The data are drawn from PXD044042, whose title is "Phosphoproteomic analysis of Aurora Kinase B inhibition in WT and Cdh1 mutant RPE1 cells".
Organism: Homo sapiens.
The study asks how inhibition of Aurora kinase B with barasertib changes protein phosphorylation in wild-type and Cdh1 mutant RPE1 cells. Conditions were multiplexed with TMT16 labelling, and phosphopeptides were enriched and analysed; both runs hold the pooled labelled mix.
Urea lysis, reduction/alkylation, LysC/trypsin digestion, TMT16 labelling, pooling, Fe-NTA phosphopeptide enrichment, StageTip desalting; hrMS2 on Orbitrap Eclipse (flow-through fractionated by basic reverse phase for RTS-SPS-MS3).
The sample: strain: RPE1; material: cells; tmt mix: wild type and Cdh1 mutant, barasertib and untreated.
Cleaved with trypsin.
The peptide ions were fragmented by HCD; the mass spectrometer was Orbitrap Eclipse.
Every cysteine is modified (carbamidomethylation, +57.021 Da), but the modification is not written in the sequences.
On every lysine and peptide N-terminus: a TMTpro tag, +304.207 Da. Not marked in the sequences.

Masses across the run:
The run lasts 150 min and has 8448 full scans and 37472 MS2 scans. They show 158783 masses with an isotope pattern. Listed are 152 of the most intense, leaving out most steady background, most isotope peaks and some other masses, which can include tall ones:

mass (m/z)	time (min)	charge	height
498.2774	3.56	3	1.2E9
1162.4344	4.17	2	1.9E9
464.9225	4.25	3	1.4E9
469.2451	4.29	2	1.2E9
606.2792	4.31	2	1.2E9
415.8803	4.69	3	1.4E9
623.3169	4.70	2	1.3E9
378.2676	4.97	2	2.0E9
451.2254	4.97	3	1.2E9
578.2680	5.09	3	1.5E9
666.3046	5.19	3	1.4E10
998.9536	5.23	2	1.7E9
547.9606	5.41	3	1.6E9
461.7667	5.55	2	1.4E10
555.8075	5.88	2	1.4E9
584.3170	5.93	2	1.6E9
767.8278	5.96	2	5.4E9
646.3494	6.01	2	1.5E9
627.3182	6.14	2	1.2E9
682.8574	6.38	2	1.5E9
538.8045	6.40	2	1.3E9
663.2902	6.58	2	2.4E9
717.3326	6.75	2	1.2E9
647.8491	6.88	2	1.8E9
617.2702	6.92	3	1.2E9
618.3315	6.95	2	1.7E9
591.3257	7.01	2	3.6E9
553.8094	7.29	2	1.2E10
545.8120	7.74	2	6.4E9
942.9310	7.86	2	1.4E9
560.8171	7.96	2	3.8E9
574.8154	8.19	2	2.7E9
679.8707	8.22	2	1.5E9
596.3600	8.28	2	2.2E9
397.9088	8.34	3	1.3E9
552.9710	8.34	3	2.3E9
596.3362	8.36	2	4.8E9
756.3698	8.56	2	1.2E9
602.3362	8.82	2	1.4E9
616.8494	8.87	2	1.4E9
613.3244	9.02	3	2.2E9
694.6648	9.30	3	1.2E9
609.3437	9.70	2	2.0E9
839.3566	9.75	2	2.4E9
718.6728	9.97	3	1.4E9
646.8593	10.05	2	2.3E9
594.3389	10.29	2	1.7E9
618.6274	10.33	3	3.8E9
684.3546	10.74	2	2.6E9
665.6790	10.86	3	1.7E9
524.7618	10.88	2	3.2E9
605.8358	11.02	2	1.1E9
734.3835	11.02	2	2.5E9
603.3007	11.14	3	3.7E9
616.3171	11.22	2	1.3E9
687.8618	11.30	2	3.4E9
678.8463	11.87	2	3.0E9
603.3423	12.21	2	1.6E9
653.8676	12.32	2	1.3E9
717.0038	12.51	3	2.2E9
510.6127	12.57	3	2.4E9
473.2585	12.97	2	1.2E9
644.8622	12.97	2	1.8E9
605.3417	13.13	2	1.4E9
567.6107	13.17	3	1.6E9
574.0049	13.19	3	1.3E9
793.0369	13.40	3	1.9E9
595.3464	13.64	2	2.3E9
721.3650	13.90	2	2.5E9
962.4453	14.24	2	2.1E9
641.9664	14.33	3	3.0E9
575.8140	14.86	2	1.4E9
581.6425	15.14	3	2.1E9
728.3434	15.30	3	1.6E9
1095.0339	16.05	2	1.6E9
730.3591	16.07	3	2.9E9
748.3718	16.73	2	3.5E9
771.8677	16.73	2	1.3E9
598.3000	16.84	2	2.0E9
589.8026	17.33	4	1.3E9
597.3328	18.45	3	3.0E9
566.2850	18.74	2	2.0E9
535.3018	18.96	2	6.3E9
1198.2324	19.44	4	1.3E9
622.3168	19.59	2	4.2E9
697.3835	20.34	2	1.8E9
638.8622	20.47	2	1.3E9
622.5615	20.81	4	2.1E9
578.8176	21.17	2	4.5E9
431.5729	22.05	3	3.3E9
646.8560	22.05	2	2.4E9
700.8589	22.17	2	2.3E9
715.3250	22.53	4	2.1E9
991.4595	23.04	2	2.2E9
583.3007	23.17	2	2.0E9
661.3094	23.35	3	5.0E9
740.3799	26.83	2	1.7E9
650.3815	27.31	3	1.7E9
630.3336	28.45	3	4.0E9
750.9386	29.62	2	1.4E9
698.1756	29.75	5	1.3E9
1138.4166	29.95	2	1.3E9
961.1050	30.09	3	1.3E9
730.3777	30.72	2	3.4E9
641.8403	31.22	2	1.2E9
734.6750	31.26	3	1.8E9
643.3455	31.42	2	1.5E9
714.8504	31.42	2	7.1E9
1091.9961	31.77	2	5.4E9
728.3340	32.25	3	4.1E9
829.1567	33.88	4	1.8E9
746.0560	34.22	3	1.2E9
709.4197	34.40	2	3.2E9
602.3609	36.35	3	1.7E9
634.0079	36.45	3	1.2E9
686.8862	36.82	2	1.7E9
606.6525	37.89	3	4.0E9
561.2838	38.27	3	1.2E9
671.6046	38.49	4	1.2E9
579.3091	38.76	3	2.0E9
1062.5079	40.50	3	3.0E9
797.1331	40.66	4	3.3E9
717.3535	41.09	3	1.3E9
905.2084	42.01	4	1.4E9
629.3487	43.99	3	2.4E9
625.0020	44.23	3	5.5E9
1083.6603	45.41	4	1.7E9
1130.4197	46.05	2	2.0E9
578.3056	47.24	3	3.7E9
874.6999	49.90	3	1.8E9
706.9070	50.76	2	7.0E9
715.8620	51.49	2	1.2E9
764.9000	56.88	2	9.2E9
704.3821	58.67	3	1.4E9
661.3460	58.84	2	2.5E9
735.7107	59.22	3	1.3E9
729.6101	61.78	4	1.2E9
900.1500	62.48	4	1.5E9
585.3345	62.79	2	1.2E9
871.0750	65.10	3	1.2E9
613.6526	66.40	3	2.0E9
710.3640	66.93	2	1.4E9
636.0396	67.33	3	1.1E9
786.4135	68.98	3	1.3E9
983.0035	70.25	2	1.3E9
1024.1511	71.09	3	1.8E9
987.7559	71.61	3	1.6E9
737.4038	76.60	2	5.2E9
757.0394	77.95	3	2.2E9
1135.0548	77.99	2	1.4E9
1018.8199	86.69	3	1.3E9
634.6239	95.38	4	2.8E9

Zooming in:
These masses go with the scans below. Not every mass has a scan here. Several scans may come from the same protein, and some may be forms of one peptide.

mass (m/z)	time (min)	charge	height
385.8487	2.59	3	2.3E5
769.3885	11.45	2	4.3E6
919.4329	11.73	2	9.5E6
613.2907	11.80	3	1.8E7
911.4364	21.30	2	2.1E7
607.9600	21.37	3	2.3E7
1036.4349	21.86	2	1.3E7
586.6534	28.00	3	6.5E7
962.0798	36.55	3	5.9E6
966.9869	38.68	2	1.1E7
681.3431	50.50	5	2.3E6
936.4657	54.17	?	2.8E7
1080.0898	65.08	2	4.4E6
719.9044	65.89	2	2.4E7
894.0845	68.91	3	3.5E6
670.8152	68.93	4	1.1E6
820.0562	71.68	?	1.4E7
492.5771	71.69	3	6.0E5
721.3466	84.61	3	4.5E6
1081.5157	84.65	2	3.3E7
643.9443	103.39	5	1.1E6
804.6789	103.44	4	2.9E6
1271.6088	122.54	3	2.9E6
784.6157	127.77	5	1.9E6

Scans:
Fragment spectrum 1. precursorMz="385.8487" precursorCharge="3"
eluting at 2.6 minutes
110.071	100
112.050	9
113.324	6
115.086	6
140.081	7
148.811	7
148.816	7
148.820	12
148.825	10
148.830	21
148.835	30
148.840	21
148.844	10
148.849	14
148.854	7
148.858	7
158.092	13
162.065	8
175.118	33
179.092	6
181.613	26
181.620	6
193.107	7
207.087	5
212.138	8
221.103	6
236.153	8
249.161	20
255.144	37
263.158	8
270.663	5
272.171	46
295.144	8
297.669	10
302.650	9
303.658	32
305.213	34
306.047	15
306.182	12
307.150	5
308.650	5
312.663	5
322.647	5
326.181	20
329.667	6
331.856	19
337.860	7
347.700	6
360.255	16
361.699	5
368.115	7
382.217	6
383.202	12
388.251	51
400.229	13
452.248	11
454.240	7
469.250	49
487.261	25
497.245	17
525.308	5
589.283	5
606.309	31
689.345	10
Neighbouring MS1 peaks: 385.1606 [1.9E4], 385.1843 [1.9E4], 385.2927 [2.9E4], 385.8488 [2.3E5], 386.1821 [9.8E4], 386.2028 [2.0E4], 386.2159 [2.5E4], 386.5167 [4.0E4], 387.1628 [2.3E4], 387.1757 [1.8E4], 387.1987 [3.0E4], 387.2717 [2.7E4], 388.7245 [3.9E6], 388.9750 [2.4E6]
Peak annotations: none
Best hit: unknown

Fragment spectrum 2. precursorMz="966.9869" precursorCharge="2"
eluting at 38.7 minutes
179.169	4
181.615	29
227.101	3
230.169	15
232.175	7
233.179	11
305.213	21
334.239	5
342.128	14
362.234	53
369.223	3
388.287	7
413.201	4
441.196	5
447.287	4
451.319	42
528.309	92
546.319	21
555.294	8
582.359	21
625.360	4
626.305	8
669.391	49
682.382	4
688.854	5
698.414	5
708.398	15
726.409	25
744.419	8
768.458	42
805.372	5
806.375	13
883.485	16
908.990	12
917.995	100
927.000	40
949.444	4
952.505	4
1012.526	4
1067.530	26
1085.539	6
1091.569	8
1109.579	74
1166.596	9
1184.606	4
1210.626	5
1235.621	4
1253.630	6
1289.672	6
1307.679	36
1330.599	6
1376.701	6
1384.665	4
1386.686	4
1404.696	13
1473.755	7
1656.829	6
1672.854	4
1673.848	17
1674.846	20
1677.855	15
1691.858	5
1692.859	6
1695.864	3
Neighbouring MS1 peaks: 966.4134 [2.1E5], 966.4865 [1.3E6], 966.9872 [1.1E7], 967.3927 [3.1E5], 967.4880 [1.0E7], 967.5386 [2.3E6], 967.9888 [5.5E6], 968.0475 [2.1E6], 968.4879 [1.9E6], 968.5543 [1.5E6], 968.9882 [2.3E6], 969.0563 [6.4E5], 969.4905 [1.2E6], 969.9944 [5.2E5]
Peak annotations:
mz,ion
451.319,y1 +K
582.359,y2 +M
669.391,y3 +S
768.458,y4 +V
883.485,y5 +D
1012.526,y6 +E
1109.579,y7 +P
555.294,y7 2+
1210.626,y8 +T
1307.679,y9 +P
362.234,b1 +G
1091.569,y7-H2O
1289.672,y9-H2O
1376.701,y10-H3PO4
688.854,y10-H3PO4 2+
1473.755,y11-H3PO4
528.309,b3-H3PO4
625.360,b4-H3PO4
726.409,b5-H3PO4
806.375,b5-H2O
952.505,b7-H3PO4
1067.530,b8-H3PO4
1166.596,b9-H3PO4
1253.630,b10-H3PO4
1384.665,b11-H3PO4
334.239,a1
917.995,prec-H3PO4 2+
227.101,int PE
342.128,int PED
441.196,int PEDV
305.213,cleaved tag
Best hit: GPS[Phospho]PTPEDVSMK
Posterior probability: 99%
Protein: G2/mitotic-specific cyclin-B2 (CCNB2, O95067)

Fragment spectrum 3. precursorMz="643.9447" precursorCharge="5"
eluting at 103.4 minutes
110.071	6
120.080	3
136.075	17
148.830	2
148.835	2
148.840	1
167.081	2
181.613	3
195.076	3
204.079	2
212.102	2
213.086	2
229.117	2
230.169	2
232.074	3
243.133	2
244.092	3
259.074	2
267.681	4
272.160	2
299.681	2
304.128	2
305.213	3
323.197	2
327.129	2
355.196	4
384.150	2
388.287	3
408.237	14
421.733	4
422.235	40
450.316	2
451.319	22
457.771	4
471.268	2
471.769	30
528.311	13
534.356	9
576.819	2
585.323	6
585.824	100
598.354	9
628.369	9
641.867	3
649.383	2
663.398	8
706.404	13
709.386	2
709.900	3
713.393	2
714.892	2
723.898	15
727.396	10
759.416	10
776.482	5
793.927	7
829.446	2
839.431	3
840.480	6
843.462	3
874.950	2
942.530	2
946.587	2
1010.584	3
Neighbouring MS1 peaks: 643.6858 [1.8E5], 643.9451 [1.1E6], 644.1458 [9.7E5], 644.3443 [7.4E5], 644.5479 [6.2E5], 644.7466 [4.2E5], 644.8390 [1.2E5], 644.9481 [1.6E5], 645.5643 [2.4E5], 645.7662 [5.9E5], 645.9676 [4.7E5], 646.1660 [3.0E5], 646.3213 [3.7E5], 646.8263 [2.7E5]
Peak annotations:
mz,ion
451.319,y1 +K
598.354,y2 +M[Oxidation]
299.681,y2 2+
727.396,y3 +E
840.480,y4 +L
1010.584,y6 +GL
649.383,b4
706.404,b5 +G
843.462,b6 +H
422.235,b6 2+
942.530,b7 +V
471.769,b7 2+
528.311,b8 2+ +I
585.824,b9 2+ +D
723.898,b11 2+ +IY
759.416,b12 2+ +A
839.431,b13 2+ +C
874.950,b14 2+ +A
534.356,y2-CH4SO
267.681,y2-CH4SO 2+
663.398,y3-CH4SO
709.386,y3-H2O
355.196,y3-H2O 2+
776.482,y4-CH4SO
946.587,y6-CH4SO
576.819,b9-H2O 2+
714.892,b11-H2O 2+
204.079,int AC-CO
229.117,int ID
232.074,int AC
243.133,int LE
244.092,int DQ
272.160,int TGL
110.071,imm H
136.075,imm Y
305.213,cleaved tag
Best hit: AATTGHVIDIYACALDQTGLLEM[Oxidation]K
Posterior probability: 99%
Protein: Protein transport protein Sec23A (SEC23A, Q15436)

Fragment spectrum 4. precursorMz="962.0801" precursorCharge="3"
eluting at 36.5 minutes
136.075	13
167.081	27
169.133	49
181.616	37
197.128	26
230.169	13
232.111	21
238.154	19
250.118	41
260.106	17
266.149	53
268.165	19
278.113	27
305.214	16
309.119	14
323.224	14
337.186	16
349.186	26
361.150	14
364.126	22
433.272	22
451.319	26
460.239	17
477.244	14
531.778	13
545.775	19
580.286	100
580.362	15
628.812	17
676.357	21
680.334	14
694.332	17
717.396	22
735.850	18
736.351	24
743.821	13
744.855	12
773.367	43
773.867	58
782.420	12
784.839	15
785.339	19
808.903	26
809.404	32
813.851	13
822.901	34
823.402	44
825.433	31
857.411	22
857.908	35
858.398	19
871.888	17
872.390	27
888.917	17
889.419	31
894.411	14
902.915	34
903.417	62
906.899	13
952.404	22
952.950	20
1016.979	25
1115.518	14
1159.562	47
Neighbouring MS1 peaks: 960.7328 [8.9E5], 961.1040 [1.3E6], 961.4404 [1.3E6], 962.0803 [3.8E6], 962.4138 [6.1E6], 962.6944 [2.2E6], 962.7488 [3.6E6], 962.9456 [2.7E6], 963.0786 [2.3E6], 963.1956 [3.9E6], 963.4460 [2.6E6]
Peak annotations:
mz,ion
460.239,y5
433.272,b1 +Q
676.357,b4 +GAD
545.775,b7 2+ +REE
871.888,b13 2+
1159.562,b8-H3PO4
580.286,b8-H3PO4 2+
628.812,b9-H3PO4 2+
694.332,b10-H3PO4 2+
744.855,b11-H3PO4 2+
784.839,b11-H2O 2+
773.367,b12-H3PO4 2+
822.901,b13-H3PO4 2+
902.915,b14-H3PO4 2+
268.165,int PVA
364.126,int S[Phospho]PV
305.214,cleaved tag
773.867,b12-H3PO4 2+ iso1
785.339,b11-H2O 2+ iso1
823.402,b13-H3PO4 2+ iso1
872.390,b13 2+ iso1
903.417,b14-H3PO4 2+ iso1
Best hit: QGADREES[Phospho]PMTGVCVQQS[Phospho]PVASS
Posterior probability: 98%
Protein: Dual specificity tyrosine-phosphorylation-regulated kinase 1A (DYRK1A, Q13627)

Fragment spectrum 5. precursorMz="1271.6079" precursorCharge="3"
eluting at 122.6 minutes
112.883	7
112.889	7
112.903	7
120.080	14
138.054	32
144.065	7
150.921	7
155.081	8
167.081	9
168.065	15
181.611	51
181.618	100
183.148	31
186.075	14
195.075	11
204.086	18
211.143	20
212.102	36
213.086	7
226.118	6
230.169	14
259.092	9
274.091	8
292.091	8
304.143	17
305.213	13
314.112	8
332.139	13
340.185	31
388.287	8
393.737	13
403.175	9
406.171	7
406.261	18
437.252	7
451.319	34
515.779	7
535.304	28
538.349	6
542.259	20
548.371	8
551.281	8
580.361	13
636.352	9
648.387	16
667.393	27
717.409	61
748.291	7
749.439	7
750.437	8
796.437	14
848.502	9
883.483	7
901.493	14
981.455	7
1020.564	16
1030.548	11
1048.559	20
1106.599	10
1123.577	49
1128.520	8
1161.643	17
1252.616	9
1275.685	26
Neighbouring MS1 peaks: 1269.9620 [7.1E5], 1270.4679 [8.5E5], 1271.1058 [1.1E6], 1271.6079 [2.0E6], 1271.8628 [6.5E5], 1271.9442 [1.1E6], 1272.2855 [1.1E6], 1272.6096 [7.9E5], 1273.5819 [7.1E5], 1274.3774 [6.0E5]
Peak annotations: none
Best hit: none found

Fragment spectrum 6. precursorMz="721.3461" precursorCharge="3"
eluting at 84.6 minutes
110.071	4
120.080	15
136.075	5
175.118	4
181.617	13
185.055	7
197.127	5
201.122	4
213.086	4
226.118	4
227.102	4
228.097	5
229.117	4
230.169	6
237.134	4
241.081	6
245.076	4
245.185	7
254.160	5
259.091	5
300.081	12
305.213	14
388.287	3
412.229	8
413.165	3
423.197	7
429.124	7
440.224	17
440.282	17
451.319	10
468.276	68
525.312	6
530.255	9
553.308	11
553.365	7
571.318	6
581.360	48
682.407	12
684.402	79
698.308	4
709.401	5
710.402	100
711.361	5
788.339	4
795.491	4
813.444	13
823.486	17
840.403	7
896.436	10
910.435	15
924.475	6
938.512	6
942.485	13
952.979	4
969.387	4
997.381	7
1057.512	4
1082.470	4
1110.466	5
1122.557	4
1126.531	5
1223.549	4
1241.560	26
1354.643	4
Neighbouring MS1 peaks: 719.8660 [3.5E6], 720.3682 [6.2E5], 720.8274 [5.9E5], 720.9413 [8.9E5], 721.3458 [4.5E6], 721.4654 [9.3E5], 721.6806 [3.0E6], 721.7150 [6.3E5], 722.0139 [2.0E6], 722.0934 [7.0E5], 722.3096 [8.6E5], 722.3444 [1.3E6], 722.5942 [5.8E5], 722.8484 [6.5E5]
Peak annotations:
mz,ion
245.185,y2 +LL
684.402,y6
813.444,y7 +E
942.485,y8 +E
1057.512,y9 +D
468.276,b1 +Y
581.360,b2 +I
710.402,b3 +E
823.486,b4 +I
938.512,b5 +D
924.475,y8-H2O
1126.531,y10-H3PO4
1241.560,y11-H3PO4
1354.643,y12-H3PO4
1122.557,b7-H3PO4
910.435,b13-H3PO4 2+
440.282,a1
553.365,a2
682.407,a3
795.491,a4
201.122,int ID-CO
227.102,int EP
229.117,int ID
241.081,int EE-H2O
245.076,int DE
254.160,int PR
259.091,int EE
440.224,int EPRG
553.308,int PRGEL
136.075,imm Y
305.213,cleaved tag
Best hit: YIEIDS[Phospho]DEEPRGELL
Posterior probability: 99%
Protein: Protein SDA1 homolog (SDAD1, Q9NVU7)

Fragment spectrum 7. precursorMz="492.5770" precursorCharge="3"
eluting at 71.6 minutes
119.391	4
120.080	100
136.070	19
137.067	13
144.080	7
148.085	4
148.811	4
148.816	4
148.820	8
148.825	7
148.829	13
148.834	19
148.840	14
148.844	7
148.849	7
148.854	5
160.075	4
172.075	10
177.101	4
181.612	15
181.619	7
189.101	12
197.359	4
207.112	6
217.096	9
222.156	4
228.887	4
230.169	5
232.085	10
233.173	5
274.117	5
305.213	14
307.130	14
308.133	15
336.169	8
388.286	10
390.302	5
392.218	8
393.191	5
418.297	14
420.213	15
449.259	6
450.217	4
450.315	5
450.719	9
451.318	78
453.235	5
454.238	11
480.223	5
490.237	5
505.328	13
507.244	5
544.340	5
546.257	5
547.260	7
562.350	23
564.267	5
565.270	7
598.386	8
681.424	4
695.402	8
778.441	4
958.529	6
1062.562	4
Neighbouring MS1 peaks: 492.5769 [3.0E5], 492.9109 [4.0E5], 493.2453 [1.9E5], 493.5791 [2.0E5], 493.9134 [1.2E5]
Peak annotations: none
Best hit: unknown

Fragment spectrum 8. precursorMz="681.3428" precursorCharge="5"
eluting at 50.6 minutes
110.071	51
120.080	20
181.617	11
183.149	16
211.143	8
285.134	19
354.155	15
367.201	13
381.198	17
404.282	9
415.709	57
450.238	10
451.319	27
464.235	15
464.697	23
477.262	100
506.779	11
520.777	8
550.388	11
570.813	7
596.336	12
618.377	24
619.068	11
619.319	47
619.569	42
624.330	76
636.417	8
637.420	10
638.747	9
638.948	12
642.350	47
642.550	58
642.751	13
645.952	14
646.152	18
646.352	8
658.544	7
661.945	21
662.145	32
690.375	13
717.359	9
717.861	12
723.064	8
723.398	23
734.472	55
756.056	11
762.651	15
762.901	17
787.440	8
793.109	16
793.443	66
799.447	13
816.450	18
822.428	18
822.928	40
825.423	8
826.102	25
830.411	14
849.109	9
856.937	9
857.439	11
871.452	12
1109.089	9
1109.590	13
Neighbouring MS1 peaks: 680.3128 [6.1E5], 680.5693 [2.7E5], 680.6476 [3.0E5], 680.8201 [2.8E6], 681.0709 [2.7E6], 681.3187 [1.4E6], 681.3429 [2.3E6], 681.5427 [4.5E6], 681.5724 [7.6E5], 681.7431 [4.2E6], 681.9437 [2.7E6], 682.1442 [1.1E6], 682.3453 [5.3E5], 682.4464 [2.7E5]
Peak annotations:
mz,ion
451.319,y1 +K
550.388,y2 +V
637.420,y3 +S
734.472,y4 +P
477.262,b2 +GD
624.330,b3 +F
381.198,b4 2+ +H
464.697,b5 2+ +S[Phospho]
822.928,y12-H3PO4 2+
871.452,y13-H3PO4 2+
830.411,b5-H3PO4
415.709,b5-H3PO4 2+
464.235,b6-H3PO4 2+
520.777,b7-H3PO4 2+
596.336,a3
183.149,int PI-CO
211.143,int PI
285.134,int FH
636.417,int PIVLGR
110.071,imm H
120.080,imm F
Best hit: GDFHS[Phospho]PIVLGRPPNTEDRES[Phospho]PSVK
Posterior probability: 85%
Lower-ranked matches: GDFHS[Phospho]PIVLGRPPNT[Phospho]EDRESPSVK (15%)
The peaks do not settle the modification site.
Protein: Myocyte-specific enhancer factor 2A (MEF2A, Q02078)

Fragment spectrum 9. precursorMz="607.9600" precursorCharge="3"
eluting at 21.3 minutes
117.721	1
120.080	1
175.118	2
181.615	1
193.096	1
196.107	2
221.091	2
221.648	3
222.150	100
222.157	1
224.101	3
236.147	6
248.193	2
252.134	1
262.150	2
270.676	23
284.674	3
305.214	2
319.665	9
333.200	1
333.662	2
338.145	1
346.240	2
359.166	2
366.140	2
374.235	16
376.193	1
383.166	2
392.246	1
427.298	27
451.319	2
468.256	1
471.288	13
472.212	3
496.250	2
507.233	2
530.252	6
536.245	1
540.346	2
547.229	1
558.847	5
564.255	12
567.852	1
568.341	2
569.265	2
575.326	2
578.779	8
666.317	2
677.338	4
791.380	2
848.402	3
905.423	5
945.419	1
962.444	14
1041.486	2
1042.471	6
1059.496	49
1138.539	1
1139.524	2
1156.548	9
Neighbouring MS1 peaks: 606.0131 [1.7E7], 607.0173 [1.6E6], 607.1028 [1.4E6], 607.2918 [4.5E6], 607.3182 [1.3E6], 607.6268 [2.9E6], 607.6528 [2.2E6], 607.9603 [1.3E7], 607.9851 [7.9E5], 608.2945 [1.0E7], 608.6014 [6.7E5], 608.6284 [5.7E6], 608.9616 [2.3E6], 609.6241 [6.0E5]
Peak annotations:
mz,ion
175.118,y1 +R
262.150,y2 +S
376.193,y3 +N
507.233,y4 +M
564.255,y5 +G
677.338,y6 +L
791.380,y7 +N
848.402,y8 +G
905.423,y9 +G
962.444,y10 +G
1059.496,y11 +P
530.252,y11 2+
1156.548,y12 +P
578.779,y12 2+
472.212,b1 +S[Phospho]
569.265,b2 +P
666.317,b3 +P
359.166,y3-NH3
547.229,y5-NH3
945.419,y10-NH3
1041.486,y11-H2O
1042.471,y11-NH3
1138.539,y12-H2O
1139.524,y12-NH3
471.288,b2-H3PO4
568.341,b3-H3PO4
252.134,int PPG
383.166,int PGGGN
496.250,int PGGGNL
305.214,cleaved tag
Best hit: S[Phospho]PPPPGGGNLGMNSR
Posterior probability: 99%
Protein: Myocyte-specific enhancer factor 2A (MEF2A, Q02078)

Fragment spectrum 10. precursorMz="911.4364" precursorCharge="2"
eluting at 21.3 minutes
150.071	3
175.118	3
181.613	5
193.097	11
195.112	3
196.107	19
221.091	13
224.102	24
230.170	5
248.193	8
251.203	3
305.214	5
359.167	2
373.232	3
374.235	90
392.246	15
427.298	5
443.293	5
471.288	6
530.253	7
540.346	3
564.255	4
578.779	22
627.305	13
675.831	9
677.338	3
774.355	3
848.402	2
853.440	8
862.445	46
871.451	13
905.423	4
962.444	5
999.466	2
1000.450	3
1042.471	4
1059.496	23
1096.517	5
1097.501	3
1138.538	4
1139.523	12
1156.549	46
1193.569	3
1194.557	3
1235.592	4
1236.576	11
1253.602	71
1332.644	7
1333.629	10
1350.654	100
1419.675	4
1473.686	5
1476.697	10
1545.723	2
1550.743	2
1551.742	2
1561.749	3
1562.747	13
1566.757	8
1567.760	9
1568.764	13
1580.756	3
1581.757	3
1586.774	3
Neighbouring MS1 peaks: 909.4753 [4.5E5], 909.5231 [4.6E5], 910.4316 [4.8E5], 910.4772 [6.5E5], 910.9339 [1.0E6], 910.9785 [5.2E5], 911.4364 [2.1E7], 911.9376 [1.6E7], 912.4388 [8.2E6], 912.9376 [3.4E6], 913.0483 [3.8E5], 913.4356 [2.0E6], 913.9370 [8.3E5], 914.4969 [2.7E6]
The same neutral mass as scan 9, in a different charge state and at about the same time. Recurring here: scan 9's y6, y8, y9, y10, y11, y11 2+, y12 and y12 2+.
Peak annotations:
mz,ion
175.118,y1 +R
564.255,y5
677.338,y6 +L
848.402,y8 +GN
905.423,y9 +G
962.444,y10 +G
1059.496,y11 +P
530.253,y11 2+
1156.549,y12 +P
578.779,y12 2+
1253.602,y13 +P
627.305,y13 2+
1350.654,y14 +P
675.831,y14 2+
359.167,y3-NH3
774.355,y7-NH3
1042.471,y11-NH3
1138.538,y12-H2O
1139.523,y12-NH3
1235.592,y13-H2O
1236.576,y13-NH3
1332.644,y14-H2O
1333.629,y14-NH3
471.288,b2-H3PO4
862.445,prec-H3PO4 2+
195.112,int PP
305.214,cleaved tag
Best hit: S[Phospho]PPPPGGGNLGMNSR
Posterior probability: 99%
Protein: Myocyte-specific enhancer factor 2A (MEF2A, Q02078)

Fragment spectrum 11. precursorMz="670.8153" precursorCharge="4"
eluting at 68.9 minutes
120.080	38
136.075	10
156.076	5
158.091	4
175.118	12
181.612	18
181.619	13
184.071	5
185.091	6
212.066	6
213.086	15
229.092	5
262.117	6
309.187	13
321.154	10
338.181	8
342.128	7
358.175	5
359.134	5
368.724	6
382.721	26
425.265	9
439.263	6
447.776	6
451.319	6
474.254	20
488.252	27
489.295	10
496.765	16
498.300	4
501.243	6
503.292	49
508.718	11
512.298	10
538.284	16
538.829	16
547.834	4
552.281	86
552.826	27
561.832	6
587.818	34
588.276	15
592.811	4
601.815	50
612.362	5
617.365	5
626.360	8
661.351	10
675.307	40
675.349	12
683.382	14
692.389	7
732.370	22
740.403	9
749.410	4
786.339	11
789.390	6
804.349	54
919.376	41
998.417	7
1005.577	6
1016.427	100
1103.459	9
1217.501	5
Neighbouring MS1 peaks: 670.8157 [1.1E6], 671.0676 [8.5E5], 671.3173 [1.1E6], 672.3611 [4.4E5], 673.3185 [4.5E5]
Peak annotations:
mz,ion
175.118,y1 +R
338.181,y2 +Y
501.243,y3 +Y
588.276,y4 +S
675.307,y5 +S
804.349,y6 +E
919.376,y7 +D
1016.427,y8 +P
508.718,y8 2+
1103.459,y9 +S
1217.501,y10 +N
358.175,b3 2+ +RSS[Phospho]
488.252,b5 2+ +FL
552.281,b6 2+ +Q
601.815,b7 2+ +V
675.349,b8 2+ +F
732.370,b9 2+ +N
789.390,b10 2+ +N
158.091,y1-NH3
321.154,y2-NH3
786.339,y6-H2O
998.417,y8-H2O
617.365,b3-H3PO4
309.187,b3-H3PO4 2+
382.721,b4-H3PO4 2+
439.263,b5-H3PO4 2+
1005.577,b6-H3PO4
503.292,b6-H3PO4 2+
552.826,b7-H3PO4 2+
592.811,b7-H2O 2+
626.360,b8-H3PO4 2+
683.382,b9-H3PO4 2+
740.403,b10-H3PO4 2+
185.091,int SP
213.086,int PD
229.092,int NN
262.117,int FN
342.128,int PDE
120.080,imm F
136.075,imm Y
Best hit: RSS[Phospho]FLQVFNNSPDESSYYR
Posterior probability: 60%
Lower-ranked matches: RS[Phospho]SFLQVFNNSPDESSYYR (40%)
The peaks do not settle the modification site.
Protein: Protein transport protein Sec23A (SEC23A, Q15436)

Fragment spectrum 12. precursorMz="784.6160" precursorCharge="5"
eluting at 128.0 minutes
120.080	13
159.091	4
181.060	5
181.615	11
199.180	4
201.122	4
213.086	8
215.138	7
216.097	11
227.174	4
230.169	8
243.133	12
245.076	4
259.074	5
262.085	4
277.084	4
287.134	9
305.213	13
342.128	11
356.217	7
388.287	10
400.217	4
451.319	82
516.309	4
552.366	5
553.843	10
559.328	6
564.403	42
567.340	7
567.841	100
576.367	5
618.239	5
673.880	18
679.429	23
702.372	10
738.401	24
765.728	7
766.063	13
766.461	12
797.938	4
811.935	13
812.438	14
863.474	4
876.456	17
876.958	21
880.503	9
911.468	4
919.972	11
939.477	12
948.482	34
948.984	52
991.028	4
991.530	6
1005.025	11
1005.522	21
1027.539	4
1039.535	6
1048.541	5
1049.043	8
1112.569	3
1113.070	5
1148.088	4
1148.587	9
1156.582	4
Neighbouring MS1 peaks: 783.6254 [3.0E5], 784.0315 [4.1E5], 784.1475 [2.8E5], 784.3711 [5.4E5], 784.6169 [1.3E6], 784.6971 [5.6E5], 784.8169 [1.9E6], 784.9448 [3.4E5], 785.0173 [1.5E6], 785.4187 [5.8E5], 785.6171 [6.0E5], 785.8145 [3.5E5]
Peak annotations:
mz,ion
451.319,y1 +K
564.403,y2 +L
679.429,y3 +D
766.461,y4 +S
880.503,y5 +N
1027.539,y6 +M[Oxidation]
1156.582,y7 +E
516.309,b2 +PN
702.372,b4 +GE
567.841,b5 2+ +K
673.880,b7 2+ +PD
738.401,b8 2+ +E
811.935,b9 2+ +F
876.456,b10 2+ +E
919.972,b11 2+ +S
948.482,b12 2+ +G
1005.025,b13 2+ +I
1048.541,b14 2+ +S
1112.569,b15 2+ +Q
1148.088,b16 2+ +A
863.474,y5-NH3
559.328,b5-NH3 2+
939.477,b12-H2O 2+
1039.535,b14-H2O 2+
199.180,int LL-CO
201.122,int IS
213.086,int PD
215.138,int LE-CO
216.097,int SQ
227.174,int LL
243.133,int LE
245.076,int DE
259.074,int EM[Oxidation]-H2O
262.085,int M[Oxidation]N
277.084,int EM[Oxidation]
287.134,int SQA
342.128,int PDE
356.217,int LLE
400.217,int ISQA
618.239,int PDEFE
120.080,imm F
305.213,cleaved tag
812.438,b9 2+ iso1
876.958,b10 2+ iso1
948.984,b12 2+ iso1
1005.522,b13 2+ iso1
1049.043,b14 2+ iso1
1113.070,b15 2+ iso1
1148.587,b16 2+ iso1
Best hit: PNGEKPDEFESGISQALLELEM[Oxidation]NSDLK
Posterior probability: 99%
Protein: Small ribosomal subunit protein eS7 (RPS7, P62081)

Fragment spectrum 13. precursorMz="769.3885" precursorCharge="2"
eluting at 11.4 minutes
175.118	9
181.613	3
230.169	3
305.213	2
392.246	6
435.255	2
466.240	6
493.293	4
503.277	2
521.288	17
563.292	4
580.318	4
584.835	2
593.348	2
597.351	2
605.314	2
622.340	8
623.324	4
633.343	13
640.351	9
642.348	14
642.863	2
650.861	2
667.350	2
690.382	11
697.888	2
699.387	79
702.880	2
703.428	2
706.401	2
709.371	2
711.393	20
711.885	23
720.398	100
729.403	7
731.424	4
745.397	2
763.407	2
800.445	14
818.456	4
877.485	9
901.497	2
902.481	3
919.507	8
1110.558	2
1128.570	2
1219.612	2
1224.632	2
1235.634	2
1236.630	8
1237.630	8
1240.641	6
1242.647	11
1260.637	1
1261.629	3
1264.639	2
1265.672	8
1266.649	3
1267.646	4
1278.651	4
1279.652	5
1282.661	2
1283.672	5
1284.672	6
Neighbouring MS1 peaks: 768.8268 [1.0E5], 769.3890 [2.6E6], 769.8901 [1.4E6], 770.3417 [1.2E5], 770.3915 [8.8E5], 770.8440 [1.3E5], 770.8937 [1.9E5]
Peak annotations:
mz,ion
175.118,y1 +R
640.351,y5
392.246,b1 +S
521.288,b2 +E
731.424,b4 +PI
622.340,y5-H2O
623.324,y5-NH3
709.371,y6-H3PO4
919.507,y8-H3PO4
503.277,b2-H2O
800.445,b5-H3PO4
1265.672,b9-H3PO4
633.343,b9-H3PO4 2+
493.293,a2
703.428,a4
720.398,prec-H3PO4 2+
466.240,int PPRD
305.213,cleaved tag
Best hit: SEPIS[Phospho]PPRDR
Posterior probability: 99%
Protein: Myocyte-specific enhancer factor 2A (MEF2A, Q02078)

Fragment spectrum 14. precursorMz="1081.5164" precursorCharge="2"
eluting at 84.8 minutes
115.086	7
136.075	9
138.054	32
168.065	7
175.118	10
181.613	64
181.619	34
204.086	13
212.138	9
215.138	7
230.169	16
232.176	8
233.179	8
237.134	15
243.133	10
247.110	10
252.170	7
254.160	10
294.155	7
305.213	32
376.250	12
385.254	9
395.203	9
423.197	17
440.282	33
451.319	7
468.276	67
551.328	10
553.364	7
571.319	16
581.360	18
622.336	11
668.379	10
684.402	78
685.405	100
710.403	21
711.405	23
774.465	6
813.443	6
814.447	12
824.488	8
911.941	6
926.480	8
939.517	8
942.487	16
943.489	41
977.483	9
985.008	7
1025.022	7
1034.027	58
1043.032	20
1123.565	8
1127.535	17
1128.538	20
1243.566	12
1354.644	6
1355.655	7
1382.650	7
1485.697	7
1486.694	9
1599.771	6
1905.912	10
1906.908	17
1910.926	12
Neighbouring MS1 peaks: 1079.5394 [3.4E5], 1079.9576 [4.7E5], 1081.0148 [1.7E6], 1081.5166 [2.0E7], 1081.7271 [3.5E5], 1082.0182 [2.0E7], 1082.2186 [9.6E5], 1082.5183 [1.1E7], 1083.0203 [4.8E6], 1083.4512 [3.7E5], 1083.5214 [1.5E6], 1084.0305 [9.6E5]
Same neutral mass as scan 6, at another charge and at about the same time. The peaks in common include scan 6's b1, b2, b3, y6, y7 and y8.
Peak annotations:
mz,ion
684.402,y6
813.443,y7 +E
942.487,y8 +E
468.276,b1 +Y
581.360,b2 +I
710.403,b3 +E
1354.644,y12-H3PO4
440.282,a1
553.364,a2
136.075,imm Y
305.213,cleaved tag
1355.655,y12-H3PO4 iso1
Best hit: YIEIDS[Phospho]DEEPRGELL
Posterior probability: 85%
Lower-ranked matches: other (15%)
Protein: Protein SDA1 homolog (SDAD1, Q9NVU7)

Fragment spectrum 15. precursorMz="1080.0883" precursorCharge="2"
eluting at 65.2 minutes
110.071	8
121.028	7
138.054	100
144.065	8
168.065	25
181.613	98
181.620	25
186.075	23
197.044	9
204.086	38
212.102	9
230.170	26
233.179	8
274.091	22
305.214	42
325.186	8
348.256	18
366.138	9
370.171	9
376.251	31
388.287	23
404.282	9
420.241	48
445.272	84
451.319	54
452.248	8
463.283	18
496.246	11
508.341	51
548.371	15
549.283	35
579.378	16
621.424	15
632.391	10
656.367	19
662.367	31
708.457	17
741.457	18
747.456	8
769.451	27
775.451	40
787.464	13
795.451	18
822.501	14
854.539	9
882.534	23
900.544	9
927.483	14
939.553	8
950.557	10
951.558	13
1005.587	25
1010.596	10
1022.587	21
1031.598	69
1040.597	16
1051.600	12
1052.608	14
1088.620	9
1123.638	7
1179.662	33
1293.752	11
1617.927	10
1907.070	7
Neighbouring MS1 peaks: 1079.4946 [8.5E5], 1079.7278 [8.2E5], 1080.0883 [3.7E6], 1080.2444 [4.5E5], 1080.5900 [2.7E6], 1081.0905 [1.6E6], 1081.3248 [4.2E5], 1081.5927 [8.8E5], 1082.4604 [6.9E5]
Peak annotations:
mz,ion
451.319,y1 +K
508.341,y2 +G
621.424,y3 +L
708.457,y4 +S
822.501,y5 +N
950.557,y7 +GA
1051.600,y8 +T
1179.662,y10 +GA
376.251,b1 +A
445.272,b2-H3PO4
656.367,b4-H3PO4
769.451,b5-H3PO4
882.534,b6-H3PO4
939.553,b7-H3PO4
1010.596,b8-H3PO4
348.256,a1
325.186,int PNL
305.214,cleaved tag
1052.608,y8 iso1
Best hit: AS[Phospho]PNLIGATGANSLGK
Posterior probability: 99%
Protein: Myocyte-specific enhancer factor 2A (MEF2A, Q02078)

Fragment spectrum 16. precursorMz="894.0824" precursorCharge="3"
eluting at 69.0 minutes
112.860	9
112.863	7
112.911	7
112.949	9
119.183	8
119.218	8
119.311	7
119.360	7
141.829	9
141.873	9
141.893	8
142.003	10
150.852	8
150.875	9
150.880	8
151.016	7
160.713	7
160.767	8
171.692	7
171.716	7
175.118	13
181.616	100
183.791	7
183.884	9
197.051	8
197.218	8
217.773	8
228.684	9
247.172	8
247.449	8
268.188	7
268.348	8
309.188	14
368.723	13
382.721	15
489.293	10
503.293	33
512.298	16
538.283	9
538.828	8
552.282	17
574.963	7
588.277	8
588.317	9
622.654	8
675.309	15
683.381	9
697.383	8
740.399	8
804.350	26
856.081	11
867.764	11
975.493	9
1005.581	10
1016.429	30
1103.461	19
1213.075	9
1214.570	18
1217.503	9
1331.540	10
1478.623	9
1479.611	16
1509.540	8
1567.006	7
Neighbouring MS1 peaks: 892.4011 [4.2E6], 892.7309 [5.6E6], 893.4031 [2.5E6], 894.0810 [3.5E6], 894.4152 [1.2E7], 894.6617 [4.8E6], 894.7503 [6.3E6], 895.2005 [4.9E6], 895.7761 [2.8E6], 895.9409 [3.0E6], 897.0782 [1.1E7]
Peak annotations:
mz,ion
175.118,y1 +R
588.277,y4 +SYY
675.309,y5 +S
804.350,y6 +E
1016.429,y8 +PD
1103.461,y9 +S
1217.503,y10 +N
1331.540,y11 +N
1478.623,y12 +F
975.493,b5
552.282,b6 2+ +Q
309.188,b3-H3PO4 2+
382.721,b4-H3PO4 2+
1005.581,b6-H3PO4
503.293,b6-H3PO4 2+
683.381,b9-H3PO4 2+
740.399,b10-H3PO4 2+
Best hit: RSS[Phospho]FLQVFNNSPDESSYYR
Posterior probability: 65%
Lower-ranked matches: RS[Phospho]SFLQVFNNSPDESSYYR (35%)
The peaks do not settle the modification site.
Protein: Protein transport protein Sec23A (SEC23A, Q15436)

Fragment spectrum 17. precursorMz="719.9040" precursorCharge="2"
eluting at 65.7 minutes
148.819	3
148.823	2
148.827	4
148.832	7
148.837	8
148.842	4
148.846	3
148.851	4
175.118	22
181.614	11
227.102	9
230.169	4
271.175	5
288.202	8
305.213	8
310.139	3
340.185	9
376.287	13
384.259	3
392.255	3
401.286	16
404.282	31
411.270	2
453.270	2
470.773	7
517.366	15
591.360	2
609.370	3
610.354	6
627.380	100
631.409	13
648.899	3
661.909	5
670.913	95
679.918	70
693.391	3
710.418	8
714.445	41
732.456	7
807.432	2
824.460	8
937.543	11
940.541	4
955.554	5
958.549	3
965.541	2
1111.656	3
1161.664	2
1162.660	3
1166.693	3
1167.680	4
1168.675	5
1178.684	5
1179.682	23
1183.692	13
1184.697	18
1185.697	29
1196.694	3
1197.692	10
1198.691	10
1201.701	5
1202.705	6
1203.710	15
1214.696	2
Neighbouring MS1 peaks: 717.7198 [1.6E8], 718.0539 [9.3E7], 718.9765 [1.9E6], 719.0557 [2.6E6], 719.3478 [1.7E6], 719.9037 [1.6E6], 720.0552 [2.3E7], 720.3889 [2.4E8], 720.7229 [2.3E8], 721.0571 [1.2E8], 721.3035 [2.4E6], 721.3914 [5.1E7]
Peak annotations:
mz,ion
175.118,y1 +R
288.202,y2 +L
401.286,y3 +I
627.380,y5 +PE
404.282,b1 +V
517.366,b2 +I
631.409,b3 +N
271.175,y2-NH3
384.259,y3-NH3
609.370,y5-H2O
610.354,y5-NH3
710.418,y6-H3PO4
824.460,y7-H3PO4
937.543,y8-H3PO4
714.445,b4-H3PO4
940.541,b6-H3PO4
376.287,a1
670.913,prec-H3PO4 2+
227.102,int PE
340.185,int PEI
453.270,int PEIL
305.213,cleaved tag
Best hit: VINT[Phospho]PEILR
Posterior probability: 99%
Protein: Disintegrin and metalloproteinase domain-containing protein 19 (ADAM19, Q9H013)

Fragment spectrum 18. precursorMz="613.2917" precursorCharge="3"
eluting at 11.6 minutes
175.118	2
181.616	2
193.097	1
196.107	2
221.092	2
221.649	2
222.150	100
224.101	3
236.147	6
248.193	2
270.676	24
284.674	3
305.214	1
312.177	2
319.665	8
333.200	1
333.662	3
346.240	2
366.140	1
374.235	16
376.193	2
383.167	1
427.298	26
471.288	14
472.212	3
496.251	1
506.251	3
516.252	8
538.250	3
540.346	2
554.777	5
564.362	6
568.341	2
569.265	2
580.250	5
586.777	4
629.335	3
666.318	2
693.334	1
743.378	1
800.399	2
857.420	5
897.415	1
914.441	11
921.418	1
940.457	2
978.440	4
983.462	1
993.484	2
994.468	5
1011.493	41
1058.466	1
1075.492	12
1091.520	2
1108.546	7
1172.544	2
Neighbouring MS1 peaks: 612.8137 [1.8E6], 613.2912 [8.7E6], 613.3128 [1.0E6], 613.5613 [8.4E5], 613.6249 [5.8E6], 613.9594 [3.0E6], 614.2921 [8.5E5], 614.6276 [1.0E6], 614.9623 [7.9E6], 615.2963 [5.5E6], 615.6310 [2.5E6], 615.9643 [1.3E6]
Against scan 10, the neutral mass is about 16.00 Da heavier. Recurring here: that scan's y1. Moved by the same mass: scan 10's y5 to 580.250, y6 to 693.334, y9 to 921.418, y10 to 978.440, y11 to 1075.492.
Peak annotations:
mz,ion
175.118,y1 +R
376.193,y3 +NS
580.250,y5 +GM[Oxidation]
693.334,y6 +L
921.418,y9 +GGN
978.440,y10 +G
1075.492,y11 +P
538.250,y11 2+
1172.544,y12 +P
586.777,y12 2+
472.212,b1 +S[Phospho]
569.265,b2 +P
666.318,b3 +P
516.252,y5-CH4SO
629.335,y6-CH4SO
743.378,y7-CH4SO
800.399,y8-CH4SO
857.420,y9-CH4SO
914.441,y10-CH4SO
1011.493,y11-CH4SO
1058.466,y11-NH3
506.251,y11-CH4SO 2+
1108.546,y12-CH4SO
554.777,y12-CH4SO 2+
471.288,b2-H3PO4
568.341,b3-H3PO4
305.214,cleaved tag
Best hit: S[Phospho]PPPPGGGNLGM[Oxidation]NSR
Posterior probability: 99%
Protein: Myocyte-specific enhancer factor 2A (MEF2A, Q02078)

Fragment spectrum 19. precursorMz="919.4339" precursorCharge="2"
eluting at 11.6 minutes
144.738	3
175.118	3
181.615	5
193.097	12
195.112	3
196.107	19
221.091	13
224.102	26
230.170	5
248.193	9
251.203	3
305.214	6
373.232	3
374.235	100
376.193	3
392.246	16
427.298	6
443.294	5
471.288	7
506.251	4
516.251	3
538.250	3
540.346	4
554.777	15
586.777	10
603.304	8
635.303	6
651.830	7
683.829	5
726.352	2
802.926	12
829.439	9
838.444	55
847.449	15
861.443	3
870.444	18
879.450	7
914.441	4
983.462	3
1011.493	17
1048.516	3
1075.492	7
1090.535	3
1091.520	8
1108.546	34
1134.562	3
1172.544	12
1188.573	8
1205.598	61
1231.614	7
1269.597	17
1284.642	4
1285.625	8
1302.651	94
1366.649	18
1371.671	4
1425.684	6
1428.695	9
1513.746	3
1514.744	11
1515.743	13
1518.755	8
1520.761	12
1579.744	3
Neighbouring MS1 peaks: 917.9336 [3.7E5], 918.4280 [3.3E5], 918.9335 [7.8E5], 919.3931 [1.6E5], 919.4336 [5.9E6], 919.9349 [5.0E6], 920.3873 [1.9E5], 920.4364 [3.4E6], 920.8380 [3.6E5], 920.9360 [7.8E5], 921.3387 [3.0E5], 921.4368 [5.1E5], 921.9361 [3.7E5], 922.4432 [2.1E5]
The same neutral mass as scan 18, in a different charge state and at about the same time. The peaks in common include scan 18's y1, y3, y11, y11 2+, y12 and y12 2+.
Peak annotations:
mz,ion
175.118,y1 +R
376.193,y3 +NS
1075.492,y11
538.250,y11 2+
1172.544,y12 +P
586.777,y12 2+
1269.597,y13 +P
635.303,y13 2+
1366.649,y14 +P
683.829,y14 2+
516.251,y5-CH4SO
914.441,y10-CH4SO
1011.493,y11-CH4SO
506.251,y11-CH4SO 2+
1108.546,y12-CH4SO
554.777,y12-CH4SO 2+
1205.598,y13-CH4SO
603.304,y13-CH4SO 2+
1302.651,y14-CH4SO
651.830,y14-CH4SO 2+
471.288,b2-H3PO4
870.444,prec-H3PO4 2+
305.214,cleaved tag
Best hit: S[Phospho]PPPPGGGNLGM[Oxidation]NSR
Posterior probability: 90%
Protein: Myocyte-specific enhancer factor 2A (MEF2A, Q02078)

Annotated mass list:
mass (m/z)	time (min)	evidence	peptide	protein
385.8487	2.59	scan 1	unknown	-
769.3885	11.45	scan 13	SEPIS[Phospho]PPRDR	MEF2A
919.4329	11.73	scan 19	S[Phospho]PPPPGGGNLGM[Oxidation]NSR	MEF2A
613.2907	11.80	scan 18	S[Phospho]PPPPGGGNLGM[Oxidation]NSR	MEF2A
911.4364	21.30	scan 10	S[Phospho]PPPPGGGNLGMNSR	MEF2A
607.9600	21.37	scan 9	S[Phospho]PPPPGGGNLGMNSR	MEF2A
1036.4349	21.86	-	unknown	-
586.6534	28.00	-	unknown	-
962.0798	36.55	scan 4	QGADREES[Phospho]PMTGVCVQQS[Phospho]PVASS	DYRK1A
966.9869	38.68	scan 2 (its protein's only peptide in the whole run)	GPS[Phospho]PTPEDVSMK	CCNB2 (rests on one peptide)
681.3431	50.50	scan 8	GDFHS[Phospho]PIVLGRPPNTEDRES[Phospho]PSVK (site uncertain)	MEF2A
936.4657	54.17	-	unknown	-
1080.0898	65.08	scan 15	AS[Phospho]PNLIGATGANSLGK	MEF2A
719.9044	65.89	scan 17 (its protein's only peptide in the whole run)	VINT[Phospho]PEILR	ADAM19 (rests on one peptide)
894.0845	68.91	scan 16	RSS[Phospho]FLQVFNNSPDESSYYR (site uncertain)	SEC23A
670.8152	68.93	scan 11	RSS[Phospho]FLQVFNNSPDESSYYR (site uncertain)	SEC23A
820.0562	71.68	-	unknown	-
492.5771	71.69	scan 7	unknown	-
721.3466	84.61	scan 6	YIEIDS[Phospho]DEEPRGELL	SDAD1
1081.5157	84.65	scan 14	YIEIDS[Phospho]DEEPRGELL	SDAD1
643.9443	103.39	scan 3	AATTGHVIDIYACALDQTGLLEM[Oxidation]K	SEC23A
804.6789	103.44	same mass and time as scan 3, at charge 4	AATTGHVIDIYACALDQTGLLEM[Oxidation]K	SEC23A
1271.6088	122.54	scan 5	unknown	-
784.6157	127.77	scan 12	PNGEKPDEFESGISQALLELEM[Oxidation]NSDLK	RPS7

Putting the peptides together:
- Scans 3, 11 and 16: 2 peptides of Protein transport protein Sec23A (SEC23A, Q15436). These scans cover residues 338-361 and 586-604 of its 765 residues.
- Scans 8, 9, 10, 13, 15, 18 and 19: 4 peptides of Myocyte-specific enhancer factor 2A (MEF2A, Q02078). These scans cover residues 234-249, 255-269, 404-413 and 475-498 of its 507 residues.